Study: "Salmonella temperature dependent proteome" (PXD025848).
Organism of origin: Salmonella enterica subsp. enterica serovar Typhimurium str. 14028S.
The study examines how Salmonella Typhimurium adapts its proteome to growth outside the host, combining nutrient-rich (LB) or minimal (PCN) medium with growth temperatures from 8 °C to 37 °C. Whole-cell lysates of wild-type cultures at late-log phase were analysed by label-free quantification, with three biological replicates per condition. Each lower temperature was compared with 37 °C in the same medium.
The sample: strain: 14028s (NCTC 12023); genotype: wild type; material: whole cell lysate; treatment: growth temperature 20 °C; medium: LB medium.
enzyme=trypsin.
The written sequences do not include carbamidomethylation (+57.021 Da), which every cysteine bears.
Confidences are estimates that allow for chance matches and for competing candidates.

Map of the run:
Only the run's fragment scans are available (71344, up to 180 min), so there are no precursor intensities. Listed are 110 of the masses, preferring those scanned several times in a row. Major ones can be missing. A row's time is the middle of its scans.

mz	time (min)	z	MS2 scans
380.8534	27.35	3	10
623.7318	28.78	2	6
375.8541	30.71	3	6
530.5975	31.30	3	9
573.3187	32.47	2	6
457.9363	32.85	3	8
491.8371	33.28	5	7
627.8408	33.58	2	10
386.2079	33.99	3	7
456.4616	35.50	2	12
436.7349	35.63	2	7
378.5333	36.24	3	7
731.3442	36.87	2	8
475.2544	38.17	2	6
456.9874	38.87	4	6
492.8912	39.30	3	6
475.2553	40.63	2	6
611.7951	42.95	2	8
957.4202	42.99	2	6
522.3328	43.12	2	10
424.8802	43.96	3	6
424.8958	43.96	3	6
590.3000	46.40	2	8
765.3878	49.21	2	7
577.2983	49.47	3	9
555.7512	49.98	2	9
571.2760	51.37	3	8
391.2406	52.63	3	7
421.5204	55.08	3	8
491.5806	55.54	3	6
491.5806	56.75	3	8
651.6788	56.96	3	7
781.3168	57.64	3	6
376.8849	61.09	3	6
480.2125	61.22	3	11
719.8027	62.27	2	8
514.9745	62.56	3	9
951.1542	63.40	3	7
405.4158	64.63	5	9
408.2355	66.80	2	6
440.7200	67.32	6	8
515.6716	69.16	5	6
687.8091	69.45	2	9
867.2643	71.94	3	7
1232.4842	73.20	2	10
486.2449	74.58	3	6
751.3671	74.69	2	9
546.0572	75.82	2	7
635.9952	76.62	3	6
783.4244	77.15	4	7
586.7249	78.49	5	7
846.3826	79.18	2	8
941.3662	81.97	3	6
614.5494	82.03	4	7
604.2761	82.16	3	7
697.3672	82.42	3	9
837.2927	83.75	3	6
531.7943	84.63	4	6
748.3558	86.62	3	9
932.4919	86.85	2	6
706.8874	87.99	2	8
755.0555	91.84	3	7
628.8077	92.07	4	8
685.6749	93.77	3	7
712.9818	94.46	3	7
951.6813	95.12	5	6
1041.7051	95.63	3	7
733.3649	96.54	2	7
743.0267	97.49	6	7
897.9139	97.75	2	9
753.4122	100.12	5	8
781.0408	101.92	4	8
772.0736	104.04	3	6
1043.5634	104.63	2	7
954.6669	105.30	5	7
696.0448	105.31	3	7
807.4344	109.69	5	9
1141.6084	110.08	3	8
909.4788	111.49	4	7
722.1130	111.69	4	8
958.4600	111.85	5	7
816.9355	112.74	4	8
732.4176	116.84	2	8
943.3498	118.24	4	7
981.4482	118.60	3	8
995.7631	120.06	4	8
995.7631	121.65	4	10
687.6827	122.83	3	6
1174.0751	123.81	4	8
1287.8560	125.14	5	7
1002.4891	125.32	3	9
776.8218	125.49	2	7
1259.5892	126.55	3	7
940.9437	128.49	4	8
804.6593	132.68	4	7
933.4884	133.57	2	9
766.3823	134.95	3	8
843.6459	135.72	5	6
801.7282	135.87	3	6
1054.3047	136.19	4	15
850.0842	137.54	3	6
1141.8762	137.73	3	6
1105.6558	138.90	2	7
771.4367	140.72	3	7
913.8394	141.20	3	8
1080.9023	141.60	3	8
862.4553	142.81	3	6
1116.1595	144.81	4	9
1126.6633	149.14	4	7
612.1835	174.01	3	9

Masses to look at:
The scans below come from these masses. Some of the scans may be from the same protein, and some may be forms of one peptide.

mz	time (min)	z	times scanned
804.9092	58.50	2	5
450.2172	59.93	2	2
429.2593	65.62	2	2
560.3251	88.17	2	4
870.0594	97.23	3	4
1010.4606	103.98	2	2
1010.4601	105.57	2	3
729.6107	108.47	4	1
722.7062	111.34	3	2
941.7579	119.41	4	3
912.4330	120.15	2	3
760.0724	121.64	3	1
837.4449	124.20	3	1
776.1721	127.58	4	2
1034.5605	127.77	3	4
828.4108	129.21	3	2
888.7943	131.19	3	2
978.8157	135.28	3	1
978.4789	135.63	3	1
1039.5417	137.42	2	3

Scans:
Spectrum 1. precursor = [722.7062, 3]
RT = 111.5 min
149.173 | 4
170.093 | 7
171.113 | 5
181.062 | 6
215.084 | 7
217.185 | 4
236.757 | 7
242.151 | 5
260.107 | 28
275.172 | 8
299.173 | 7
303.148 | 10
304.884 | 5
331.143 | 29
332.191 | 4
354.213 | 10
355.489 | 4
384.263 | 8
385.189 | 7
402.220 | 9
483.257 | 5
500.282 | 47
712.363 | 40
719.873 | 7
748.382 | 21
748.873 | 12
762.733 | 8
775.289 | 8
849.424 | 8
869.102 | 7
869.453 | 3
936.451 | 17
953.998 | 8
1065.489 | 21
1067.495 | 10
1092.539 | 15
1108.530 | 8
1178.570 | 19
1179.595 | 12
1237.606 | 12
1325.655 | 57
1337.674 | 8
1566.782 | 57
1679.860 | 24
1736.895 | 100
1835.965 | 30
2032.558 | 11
Peptide call: AGMAVGLAGLFLESHPDPANAK (prob. 0.99)
From: 2-dehydro-3-deoxyphosphooctonate aldolase (kdsA, P65215)
What each peak is: y3 = 332.191 | y5 = 500.282 | y7 = 712.363 | y8 = 849.424 | y9 = 936.451 | y10 = 1065.489 | y11 = 1178.570 | y12 = 1325.655 | y13++ = 719.873 | y14++ = 748.382 | y15 = 1566.782 | y16 = 1679.860 | y17 = 1736.895 | y18 = 1835.965 | y19++ = 953.998 | b3 = 260.107 | b4 = 331.143 | y5-NH3 = 483.257 | a4 = 303.148 | internal AV = 171.113 | internal GLA = 242.151 | internal GLAG = 299.173

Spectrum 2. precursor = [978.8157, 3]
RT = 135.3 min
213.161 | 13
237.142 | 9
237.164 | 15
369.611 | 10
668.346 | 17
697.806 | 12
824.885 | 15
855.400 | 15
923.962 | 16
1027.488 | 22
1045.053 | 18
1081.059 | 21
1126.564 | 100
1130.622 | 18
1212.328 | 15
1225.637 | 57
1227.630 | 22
Peptide call: VILCDRGAN[Deamidated]FGYDNLVVDMLGFSVMK (prob. 0.40) / VILCDRGANFGYDN[Deamidated]LVVDMLGFSVMK (prob. 0.10) / VILCDRGANFGYDNLVVDMLGFSVMK via the M+1 peak (prob. 0.10)
From: 2-dehydro-3-deoxyphosphooctonate aldolase (kdsA, P65215), if the peptide is right
What each peak is (top candidate): y6 = 668.346 | y9 = 1027.488 | y10 = 1126.564 | y11 = 1225.637 | b2 = 213.161 | b15++ = 855.400

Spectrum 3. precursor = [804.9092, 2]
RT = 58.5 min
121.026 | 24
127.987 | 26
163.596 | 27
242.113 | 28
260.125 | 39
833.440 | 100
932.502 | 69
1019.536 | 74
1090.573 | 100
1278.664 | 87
Peptide call: TSAATSASVTLSDAQAK (prob. 0.90)
From: Negative regulator of flagellin synthesis (flgM, P26477)
What each peak is: y8 = 833.440 | y9 = 932.502 | y10 = 1019.536 | y11 = 1090.573 | y13 = 1278.664 | b3 = 260.125 | b3-H2O = 242.113

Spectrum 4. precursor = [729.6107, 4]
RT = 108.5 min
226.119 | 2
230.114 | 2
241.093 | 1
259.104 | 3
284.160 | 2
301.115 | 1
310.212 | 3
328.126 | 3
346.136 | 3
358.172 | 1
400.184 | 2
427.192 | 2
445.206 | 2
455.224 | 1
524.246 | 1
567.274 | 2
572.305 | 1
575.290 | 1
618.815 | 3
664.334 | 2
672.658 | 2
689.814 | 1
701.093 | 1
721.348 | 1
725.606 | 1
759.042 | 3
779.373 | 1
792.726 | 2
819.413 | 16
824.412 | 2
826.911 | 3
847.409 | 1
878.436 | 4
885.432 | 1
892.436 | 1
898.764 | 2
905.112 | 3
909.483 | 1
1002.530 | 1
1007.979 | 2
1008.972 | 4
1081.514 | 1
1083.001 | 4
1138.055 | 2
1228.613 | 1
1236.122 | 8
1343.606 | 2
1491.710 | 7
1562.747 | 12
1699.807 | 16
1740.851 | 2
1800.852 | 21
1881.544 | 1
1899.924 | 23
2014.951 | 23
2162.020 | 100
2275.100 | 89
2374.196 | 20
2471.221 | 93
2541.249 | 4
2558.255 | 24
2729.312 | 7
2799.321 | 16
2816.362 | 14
Peptide call: VSGNSPVIFDVTHALQCRDPFGAASGGR (prob. 0.99)
From: 2-dehydro-3-deoxyphosphooctonate aldolase (kdsA, P65215)
What each peak is: y7 = 575.290 | y9 = 819.413 | y13++ = 689.814 | y14 = 1491.710 | y15 = 1562.747 | y16 = 1699.807 | y16+++ = 567.274 | y17 = 1800.852 | y18 = 1899.924 | y19 = 2014.951 | y19++ = 1007.979 | y20 = 2162.020 | y20++ = 1081.514 | y20+++ = 721.348 | y21 = 2275.100 | y21++ = 1138.055 | y21+++ = 759.042 | y23 = 2471.221 | y23++ = 1236.122 | y23+++ = 824.412 | y24 = 2558.255 | y26 = 2729.312 | y27 = 2816.362 | b4 = 358.172 | b5 = 445.206 | b24+++ = 847.409 | y24-NH3 = 2541.249 | y27-NH3 = 2799.321 | b3-H2O = 226.119 | b5-H2O = 427.192 | b6-H2O = 524.246 | internal AAS = 230.114 | internal SGN-H2O = 241.093 | internal SGN = 259.104 | internal SPV = 284.160 | internal PVI = 310.212 | internal SGNS = 346.136 | internal PVIFD = 572.305

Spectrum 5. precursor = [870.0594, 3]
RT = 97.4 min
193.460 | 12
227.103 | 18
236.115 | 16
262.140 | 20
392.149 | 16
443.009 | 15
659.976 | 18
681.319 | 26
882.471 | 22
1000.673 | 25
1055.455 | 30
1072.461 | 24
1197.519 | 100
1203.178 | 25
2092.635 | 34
Peptide call: QGHSATVFEDPELSDWQQYQDK (prob. 0.60)
From: Flavodoxin (STM14_3572, A0A0F6B638), if the peptide is right
What each peak is: y2 = 262.140 | y9 = 1197.519 | b7 = 681.319 | b10 = 1072.461 | b10-NH3 = 1055.455 | internal PE = 227.103

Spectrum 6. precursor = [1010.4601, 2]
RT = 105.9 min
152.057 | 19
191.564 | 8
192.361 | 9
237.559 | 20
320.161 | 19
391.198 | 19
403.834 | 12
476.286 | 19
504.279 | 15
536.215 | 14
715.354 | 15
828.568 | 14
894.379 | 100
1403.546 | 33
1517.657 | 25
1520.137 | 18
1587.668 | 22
Peptide call: YGVIALGDSSYPNFCN[Deamidated]GGK (prob. 0.80)
From: Flavodoxin (STM14_3572, A0A0F6B638), if the peptide is right
What each peak is: y5 = 536.215 | y8 = 894.379 | y13 = 1403.546 | y15 = 1587.668 | b3 = 320.161 | b5 = 504.279 | a5 = 476.286

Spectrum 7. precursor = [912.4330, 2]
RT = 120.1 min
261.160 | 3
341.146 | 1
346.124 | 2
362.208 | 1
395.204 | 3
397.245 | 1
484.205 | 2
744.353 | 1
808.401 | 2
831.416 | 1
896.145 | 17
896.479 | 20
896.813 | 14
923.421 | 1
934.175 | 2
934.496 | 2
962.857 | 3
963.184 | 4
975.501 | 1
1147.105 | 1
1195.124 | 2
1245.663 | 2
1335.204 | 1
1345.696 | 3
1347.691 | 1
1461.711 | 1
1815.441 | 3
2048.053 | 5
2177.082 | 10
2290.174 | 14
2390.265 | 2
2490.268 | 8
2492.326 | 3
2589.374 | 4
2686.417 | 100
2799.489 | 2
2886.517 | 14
Peptide call: AIDDLVKSFDELDTEN (prob. 0.60)
From: 2-dehydro-3-deoxyphosphooctonate aldolase (kdsA, P65215), if the peptide is right
What each peak is: b13 = 1461.711 | y3-NH3 = 346.124
Probably co-isolated: IFTEDGVSIPVTVIEVEANRVTQVKDLANDGYR/4 at m/z 912.73, with b2 = 261.160 | b3 = 362.208 | y3 = 395.204 | y8 = 923.421 | y18 = 2048.053 | y19 = 2177.082 | y20 = 2290.174 | y23 = 2589.374 | y24 = 2686.417 | y25 = 2799.489 | y26 = 2886.517

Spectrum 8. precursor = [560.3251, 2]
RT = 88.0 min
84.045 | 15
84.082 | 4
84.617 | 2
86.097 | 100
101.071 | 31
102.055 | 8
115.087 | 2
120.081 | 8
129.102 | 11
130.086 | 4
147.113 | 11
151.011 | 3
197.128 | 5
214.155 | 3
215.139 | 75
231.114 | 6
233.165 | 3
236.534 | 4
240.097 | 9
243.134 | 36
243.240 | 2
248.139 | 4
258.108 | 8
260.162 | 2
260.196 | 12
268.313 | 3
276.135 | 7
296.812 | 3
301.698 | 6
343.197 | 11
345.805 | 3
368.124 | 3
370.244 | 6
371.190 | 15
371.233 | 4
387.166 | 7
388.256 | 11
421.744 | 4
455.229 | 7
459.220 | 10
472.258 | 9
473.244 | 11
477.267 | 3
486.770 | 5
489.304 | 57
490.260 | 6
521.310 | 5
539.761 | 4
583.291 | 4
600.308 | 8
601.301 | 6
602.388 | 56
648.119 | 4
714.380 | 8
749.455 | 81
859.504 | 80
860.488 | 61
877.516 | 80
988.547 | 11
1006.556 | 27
Peptide call: LEQFLTQIK (prob. 0.99)
From: 2-dehydro-3-deoxyphosphooctonate aldolase (kdsA, P65215)
What each peak is: y1 = 147.113 | y2 = 260.196 | y3 = 388.256 | y4 = 489.304 | y5 = 602.388 | y5++ = 301.698 | y6 = 749.455 | y7 = 877.516 | y8 = 1006.556 | b2 = 243.134 | b3 = 371.190 | y1-H2O = 129.102 | y1-NH3 = 130.086 | y3-H2O = 370.244 | y3-NH3 = 371.233 | y7-H2O = 859.504 | y7-NH3 = 860.488 | y8-H2O = 988.547 | b6-H2O = 714.380 | a2 = 215.139 | a3 = 343.197 | internal EQ-H2O = 240.097 | internal QF-CO = 248.139 | internal EQ = 258.108 | internal QF = 276.135 | imm E-H2O = 84.045 | imm K-NH3 = 84.082 | imm L/I = 86.097 | imm Q = 101.071 | imm E = 102.055 | imm F = 120.081

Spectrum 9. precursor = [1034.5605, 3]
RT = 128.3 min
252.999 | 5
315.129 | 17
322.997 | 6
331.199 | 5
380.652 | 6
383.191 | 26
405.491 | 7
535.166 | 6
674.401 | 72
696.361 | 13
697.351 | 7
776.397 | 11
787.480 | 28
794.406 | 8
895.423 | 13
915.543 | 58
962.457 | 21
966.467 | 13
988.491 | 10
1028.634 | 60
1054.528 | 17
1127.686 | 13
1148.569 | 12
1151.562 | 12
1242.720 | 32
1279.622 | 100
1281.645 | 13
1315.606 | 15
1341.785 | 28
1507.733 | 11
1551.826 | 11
Peptide call: VITDVHEASQAQPVADVVDVIQLPAFLAR (prob. 0.90)
From: 2-dehydro-3-deoxyphosphooctonate aldolase (kdsA, P65215)
What each peak is: y6 = 674.401 | y7 = 787.480 | y8 = 915.543 | y9 = 1028.634 | y10 = 1127.686 | y11 = 1242.720 | y12 = 1341.785 | b7 = 794.406 | b11 = 1151.562 | b12 = 1279.622 | b7-H2O = 776.397 | internal PVAD = 383.191

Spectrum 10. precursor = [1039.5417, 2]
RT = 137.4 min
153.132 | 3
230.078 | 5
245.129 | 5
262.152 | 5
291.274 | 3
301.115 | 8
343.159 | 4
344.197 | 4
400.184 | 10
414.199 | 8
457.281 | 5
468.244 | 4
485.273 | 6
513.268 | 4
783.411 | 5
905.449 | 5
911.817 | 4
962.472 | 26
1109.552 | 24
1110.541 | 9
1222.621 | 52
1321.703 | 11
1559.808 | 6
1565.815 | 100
Peptide call: VANDLPFVLFGGMNVLESR (prob. 0.90)
From: 2-dehydro-3-deoxyphosphooctonate aldolase (kdsA, P65215)
What each peak is: y2 = 262.152 | y8 = 905.449 | y9 = 962.472 | y10 = 1109.552 | y11 = 1222.621 | y12 = 1321.703 | y14 = 1565.815 | y14++ = 783.411 | b4 = 400.184 | b5 = 513.268 | a5 = 485.273 | internal ND = 230.078 | internal PF = 245.129 | internal AND = 301.115 | internal NDL = 343.159 | internal PFV = 344.197 | internal ANDL = 414.199 | internal LPFV = 457.281

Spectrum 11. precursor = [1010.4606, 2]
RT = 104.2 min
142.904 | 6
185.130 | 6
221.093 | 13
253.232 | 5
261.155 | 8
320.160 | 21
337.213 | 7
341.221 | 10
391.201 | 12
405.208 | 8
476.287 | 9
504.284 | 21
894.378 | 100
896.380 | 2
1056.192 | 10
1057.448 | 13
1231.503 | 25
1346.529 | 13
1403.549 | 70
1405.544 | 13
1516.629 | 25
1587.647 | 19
Peptide call: YGVIALGDSSYPNFCN[Deamidated]GGK (prob. 0.90) / YGVIALGDSSYPN[Deamidated]FCNGGK (prob. 0.10)
From: Flavodoxin (STM14_3572, A0A0F6B638)
What each peak is (top candidate): y3 = 261.155 | y8 = 894.378 | y9 = 1057.448 | y11 = 1231.503 | y12 = 1346.529 | y13 = 1403.549 | y14 = 1516.629 | b2 = 221.093 | b3 = 320.160 | b5 = 504.284 | a5 = 476.287 | internal IA = 185.130

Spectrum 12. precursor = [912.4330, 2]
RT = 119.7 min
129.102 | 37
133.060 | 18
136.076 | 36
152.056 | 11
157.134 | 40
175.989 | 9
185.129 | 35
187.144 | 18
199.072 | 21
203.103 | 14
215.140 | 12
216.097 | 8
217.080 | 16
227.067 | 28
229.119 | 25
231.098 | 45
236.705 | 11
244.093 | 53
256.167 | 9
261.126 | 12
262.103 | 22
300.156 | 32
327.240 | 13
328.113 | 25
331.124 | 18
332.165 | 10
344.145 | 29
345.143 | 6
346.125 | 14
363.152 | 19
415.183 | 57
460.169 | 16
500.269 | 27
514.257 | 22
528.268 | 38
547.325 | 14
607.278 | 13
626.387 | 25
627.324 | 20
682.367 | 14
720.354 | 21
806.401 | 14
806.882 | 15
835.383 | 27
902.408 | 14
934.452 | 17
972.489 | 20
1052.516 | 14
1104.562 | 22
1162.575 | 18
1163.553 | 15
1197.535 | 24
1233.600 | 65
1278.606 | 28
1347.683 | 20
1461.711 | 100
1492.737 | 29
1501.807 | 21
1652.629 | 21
Peptide call: AIDDLVKSFDELDTEN (prob. 0.99)
From: 2-dehydro-3-deoxyphosphooctonate aldolase (kdsA, P65215)
What each peak is: y1 = 133.060 | y2 = 262.103 | y3 = 363.152 | y10 = 1197.535 | b2 = 185.129 | b3 = 300.156 | b4 = 415.183 | b5 = 528.268 | b10 = 1104.562 | b11 = 1233.600 | b13 = 1461.711 | y2-H2O = 244.093 | y3-H2O = 345.143 | y3-NH3 = 346.125 | y4-H2O = 460.169 | a2 = 157.134 | a5 = 500.269 | internal DT-H2O = 199.072 | internal TE-CO = 203.103 | internal DT = 217.080 | internal ID = 229.119 | internal TE = 231.098 | internal IDD = 344.145

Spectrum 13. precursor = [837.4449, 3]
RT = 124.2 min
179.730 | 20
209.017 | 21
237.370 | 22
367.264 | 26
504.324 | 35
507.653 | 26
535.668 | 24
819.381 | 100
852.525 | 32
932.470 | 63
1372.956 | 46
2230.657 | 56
Peptide call: VAALVGEVLPDGMVNIIGVGSCPSR (prob. 0.60)
From: Cell division protein FtsA (ftsA, A0A0F6AWS4), if the peptide is right
What each peak is: y8 = 819.381 | y9 = 932.470 | b9 = 852.525

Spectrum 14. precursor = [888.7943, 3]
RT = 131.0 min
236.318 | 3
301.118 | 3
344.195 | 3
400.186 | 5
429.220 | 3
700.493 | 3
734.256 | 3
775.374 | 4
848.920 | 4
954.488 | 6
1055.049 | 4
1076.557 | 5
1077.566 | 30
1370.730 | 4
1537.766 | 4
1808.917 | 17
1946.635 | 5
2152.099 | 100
Compared with scan 10, the neutral mass is about 586.29 Da heavier. Recurring here: scan 10's b4. Moved by the same mass, divided by the ion's charge: scan 10's y11 to 1808.917 (y16 here), y14 to 2152.099 (y19 here), y14++ to 1076.557 (y19++ here).
Peptide call: VANDLPFVLFGGMNVLESRDLAMR (prob. 0.60)
From: 2-dehydro-3-deoxyphosphooctonate aldolase (kdsA, P65215), if the peptide is right
What each peak is: y16 = 1808.917 | y17++ = 954.488 | y19 = 2152.099 | y19++ = 1076.557 | b4 = 400.186 | internal PFV = 344.195

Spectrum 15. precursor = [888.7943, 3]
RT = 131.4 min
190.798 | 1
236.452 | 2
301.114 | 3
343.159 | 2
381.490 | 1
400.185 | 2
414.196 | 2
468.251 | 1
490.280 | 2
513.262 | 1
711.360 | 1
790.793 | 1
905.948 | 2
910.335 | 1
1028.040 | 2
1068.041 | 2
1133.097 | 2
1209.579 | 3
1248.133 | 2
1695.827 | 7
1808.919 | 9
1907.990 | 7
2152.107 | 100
Compared with scan 10, this peptide measures about 586.29 Da heavier. The peaks in common include that scan's b4 and b5. Moved by the same mass: scan 10's y10 to 1695.827 (y15 here), y11 to 1808.919 (y16 here), y12 to 1907.990 (y17 here), y14 to 2152.107 (y19 here).
Peptide call: VANDLPFVLFGGMNVLESRDLAMR (prob. 0.90)
From: 2-dehydro-3-deoxyphosphooctonate aldolase (kdsA, P65215)
What each peak is: y4 = 490.280 | y15 = 1695.827 | y16 = 1808.919 | y17 = 1907.990 | y18++ = 1028.040 | y19 = 2152.107 | y20++ = 1133.097 | b4 = 400.185 | b5 = 513.262 | y19-NH3++ = 1068.041 | internal AND = 301.114 | internal NDL = 343.159 | internal ANDL = 414.196

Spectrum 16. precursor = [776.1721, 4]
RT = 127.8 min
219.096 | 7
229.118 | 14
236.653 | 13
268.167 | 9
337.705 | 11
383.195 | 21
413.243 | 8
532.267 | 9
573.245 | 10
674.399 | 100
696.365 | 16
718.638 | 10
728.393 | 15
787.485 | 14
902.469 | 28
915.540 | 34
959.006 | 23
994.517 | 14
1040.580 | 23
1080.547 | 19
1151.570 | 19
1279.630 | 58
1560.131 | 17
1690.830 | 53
The same neutral mass as scan 9, in a different charge state. Recurring here: that scan's b11, b12, y6, y7 and y8.
Peptide call: VITDVHEASQAQPVADVVDVIQLPAFLAR (prob. 0.60)
From: 2-dehydro-3-deoxyphosphooctonate aldolase (kdsA, P65215), if the peptide is right
What each peak is: y6 = 674.399 | y6++ = 337.705 | y7 = 787.485 | y8 = 915.540 | b11 = 1151.570 | b12 = 1279.630 | internal PVA = 268.167 | internal PVAD = 383.195 | internal VVDV = 413.243

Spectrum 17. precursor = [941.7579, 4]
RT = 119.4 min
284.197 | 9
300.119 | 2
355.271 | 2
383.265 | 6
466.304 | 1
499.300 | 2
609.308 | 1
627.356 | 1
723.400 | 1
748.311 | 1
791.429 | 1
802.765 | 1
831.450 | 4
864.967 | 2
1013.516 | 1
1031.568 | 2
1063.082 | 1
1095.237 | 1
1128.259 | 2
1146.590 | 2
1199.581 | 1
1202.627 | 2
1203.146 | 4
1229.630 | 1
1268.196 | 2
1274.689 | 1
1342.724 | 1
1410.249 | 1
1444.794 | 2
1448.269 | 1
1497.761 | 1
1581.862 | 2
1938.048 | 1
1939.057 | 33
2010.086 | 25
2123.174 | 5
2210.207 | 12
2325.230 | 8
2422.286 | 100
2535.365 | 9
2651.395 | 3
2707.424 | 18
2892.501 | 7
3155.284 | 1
Peptide call: VALVVTSTTGQGDLPDSIAPLFHGIKDTVGFQPNLR (prob. 0.99)
From: Flavodoxin (STM14_3572, A0A0F6B638)
What each peak is: y4 = 499.300 | y5 = 627.356 | y7 = 831.450 | y9 = 1031.568 | y10 = 1146.590 | y11 = 1274.689 | y13 = 1444.794 | y14 = 1581.862 | y14++ = 791.429 | y15++ = 864.967 | y17 = 1939.057 | y18 = 2010.086 | y19 = 2123.174 | y20 = 2210.207 | y21 = 2325.230 | y22 = 2422.286 | y23 = 2535.365 | y23++ = 1268.196 | y25 = 2707.424 | y27 = 2892.501 | b3 = 284.197 | b4 = 383.265 | b13 = 1229.630 | b14 = 1342.724 | y22-NH3++ = 1203.146 | a4 = 355.271 | internal PDS = 300.119

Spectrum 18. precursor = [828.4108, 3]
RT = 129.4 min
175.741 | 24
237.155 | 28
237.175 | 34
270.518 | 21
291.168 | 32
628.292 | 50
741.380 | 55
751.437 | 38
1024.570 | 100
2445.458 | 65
Peptide call: AIDQAELMADCQISSVYLALSGK (prob. 0.60)
From: Cell division protein FtsA (ftsA, A0A0F6AWS4), if the peptide is right
What each peak is: y3 = 291.168 | y7 = 751.437 | y10 = 1024.570 | b6 = 628.292 | b7 = 741.380

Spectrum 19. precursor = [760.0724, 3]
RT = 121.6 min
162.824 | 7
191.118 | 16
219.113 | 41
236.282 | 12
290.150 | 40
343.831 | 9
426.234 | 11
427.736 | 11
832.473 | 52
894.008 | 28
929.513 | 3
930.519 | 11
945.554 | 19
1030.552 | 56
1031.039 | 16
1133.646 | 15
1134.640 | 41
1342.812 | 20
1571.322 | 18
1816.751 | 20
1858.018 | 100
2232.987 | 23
Peptide call: FAAMAGAIDEEKVVLESLGSIK (prob. 0.60)
From: Delta-aminolevulinic acid dehydratase (hemB, A0A0F6AXI3), if the peptide is right
What each peak is: y9 = 945.554 | y18 = 1858.018 | y18++ = 929.513 | y20++ = 1030.552 | b2 = 219.113 | b3 = 290.150 | a2 = 191.118

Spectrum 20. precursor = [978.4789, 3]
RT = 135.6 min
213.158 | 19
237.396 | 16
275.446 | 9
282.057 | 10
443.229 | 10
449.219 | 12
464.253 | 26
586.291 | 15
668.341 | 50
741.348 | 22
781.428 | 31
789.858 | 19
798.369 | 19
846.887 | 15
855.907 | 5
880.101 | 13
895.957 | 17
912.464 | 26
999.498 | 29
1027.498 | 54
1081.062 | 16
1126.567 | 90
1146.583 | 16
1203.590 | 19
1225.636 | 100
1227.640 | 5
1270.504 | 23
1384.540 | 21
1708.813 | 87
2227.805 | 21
Peptide call: VILCDRGANFGYDNLVVDMLGFSVMK (prob. 0.90)
From: 2-dehydro-3-deoxyphosphooctonate aldolase (kdsA, P65215)
What each peak is: y4 = 464.253 | y6 = 668.341 | y7 = 781.428 | y8 = 912.464 | y9 = 1027.498 | y10 = 1126.567 | y11 = 1225.636 | b2 = 213.158 | b8++ = 443.229 | b9 = 999.498 | b10 = 1146.583 | b11 = 1203.590 | b13++ = 741.348 | b14++ = 798.369 | b15 = 1708.813 | b14-NH3++ = 789.858 | internal MLGF = 449.219

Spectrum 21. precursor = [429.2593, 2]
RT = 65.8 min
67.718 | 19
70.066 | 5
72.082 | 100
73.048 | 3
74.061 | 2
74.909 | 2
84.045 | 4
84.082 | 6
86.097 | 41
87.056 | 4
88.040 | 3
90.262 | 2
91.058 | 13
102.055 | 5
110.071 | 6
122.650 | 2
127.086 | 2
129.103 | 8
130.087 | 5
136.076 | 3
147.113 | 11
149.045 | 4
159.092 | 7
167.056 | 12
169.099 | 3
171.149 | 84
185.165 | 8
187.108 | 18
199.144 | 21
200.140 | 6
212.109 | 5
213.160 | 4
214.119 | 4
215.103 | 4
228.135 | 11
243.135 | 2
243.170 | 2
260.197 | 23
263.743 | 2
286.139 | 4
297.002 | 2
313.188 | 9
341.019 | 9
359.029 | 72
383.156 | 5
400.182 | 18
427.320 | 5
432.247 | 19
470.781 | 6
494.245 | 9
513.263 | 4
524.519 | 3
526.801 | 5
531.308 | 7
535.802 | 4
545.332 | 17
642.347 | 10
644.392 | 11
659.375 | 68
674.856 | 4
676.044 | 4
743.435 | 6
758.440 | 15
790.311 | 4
Peptide call: VVNIGDIK (prob. 0.99)
From: 2-dehydro-3-deoxyphosphooctonate aldolase (kdsA, P65215)
What each peak is: y1 = 147.113 | y2 = 260.197 | y4 = 432.247 | y5 = 545.332 | y6 = 659.375 | y7 = 758.440 | b2 = 199.144 | b3 = 313.188 | y1-H2O = 129.103 | y1-NH3 = 130.087 | y2-NH3 = 243.170 | y6-NH3 = 642.347 | a2 = 171.149 | internal NI-CO = 200.140 | internal VN = 214.119 | internal NI = 228.135 | internal IGD = 286.139 | internal NIGD = 400.182 | imm V = 72.082 | imm K-NH3 = 84.082 | imm L/I = 86.097 | imm N = 87.056 | imm D = 88.040

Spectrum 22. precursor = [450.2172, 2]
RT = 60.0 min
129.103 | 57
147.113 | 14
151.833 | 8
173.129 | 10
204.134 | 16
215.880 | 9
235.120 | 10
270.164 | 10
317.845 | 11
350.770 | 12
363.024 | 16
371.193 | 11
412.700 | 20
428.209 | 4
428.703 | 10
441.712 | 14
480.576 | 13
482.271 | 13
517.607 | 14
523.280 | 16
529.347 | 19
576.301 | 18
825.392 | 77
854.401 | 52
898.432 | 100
Peptide call: no reliable match

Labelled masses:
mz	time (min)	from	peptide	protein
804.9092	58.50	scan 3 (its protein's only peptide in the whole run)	TSAATSASVTLSDAQAK	flgM (rests on one peptide)
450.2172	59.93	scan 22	unknown	-
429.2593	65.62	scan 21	VVNIGDIK	kdsA
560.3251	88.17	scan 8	LEQFLTQIK	kdsA
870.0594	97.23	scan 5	QGHSATVFEDPELSDWQQYQDK (uncertain)	Flavodoxin (A0A0F6B638), if the peptide is right
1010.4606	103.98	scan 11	YGVIALGDSSYPNFCN[Deamidated]GGK (site uncertain)	Flavodoxin (A0A0F6B638)
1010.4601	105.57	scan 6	YGVIALGDSSYPNFCN[Deamidated]GGK (uncertain)	Flavodoxin (A0A0F6B638), if the peptide is right
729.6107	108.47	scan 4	VSGNSPVIFDVTHALQCRDPFGAASGGR	kdsA
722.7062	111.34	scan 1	AGMAVGLAGLFLESHPDPANAK	kdsA
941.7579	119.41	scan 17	VALVVTSTTGQGDLPDSIAPLFHGIKDTVGFQPNLR	Flavodoxin (A0A0F6B638)
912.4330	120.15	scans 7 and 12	AIDDLVKSFDELDTEN	kdsA
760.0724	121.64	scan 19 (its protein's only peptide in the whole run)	FAAMAGAIDEEKVVLESLGSIK (uncertain)	hemB, if the peptide is right (rests on one peptide)
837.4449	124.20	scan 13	VAALVGEVLPDGMVNIIGVGSCPSR (uncertain)	ftsA, if the peptide is right
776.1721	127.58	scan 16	VITDVHEASQAQPVADVVDVIQLPAFLAR (uncertain)	kdsA, if the peptide is right
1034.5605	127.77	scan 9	VITDVHEASQAQPVADVVDVIQLPAFLAR	kdsA
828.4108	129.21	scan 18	AIDQAELMADCQISSVYLALSGK (uncertain)	ftsA, if the peptide is right
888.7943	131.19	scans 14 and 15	VANDLPFVLFGGMNVLESRDLAMR	kdsA
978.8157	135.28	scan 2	VILCDRGAN[Deamidated]FGYDNLVVDMLGFSVMK (only a guess)	kdsA, if the peptide is right
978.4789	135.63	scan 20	VILCDRGANFGYDNLVVDMLGFSVMK	kdsA
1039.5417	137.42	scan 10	VANDLPFVLFGGMNVLESR	kdsA

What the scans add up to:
- Scans 1, 4, 8, 9, 10, 12, 15, 20 and 21: 9 peptides of 2-dehydro-3-deoxyphosphooctonate aldolase (kdsA, P65215). These scans cover residues 5-36, 92-120, 163-188, 190-217, 227-248 and 260-284 of its 284 residues. Scans 2, 7, 14 and 16 may belong here too.
- Scans 11 and 17: 2 peptides of Flavodoxin (STM14_3572, A0A0F6B638). These scans cover residues 51-105 of its 149 residues. Scans 5 and 6 may belong here too.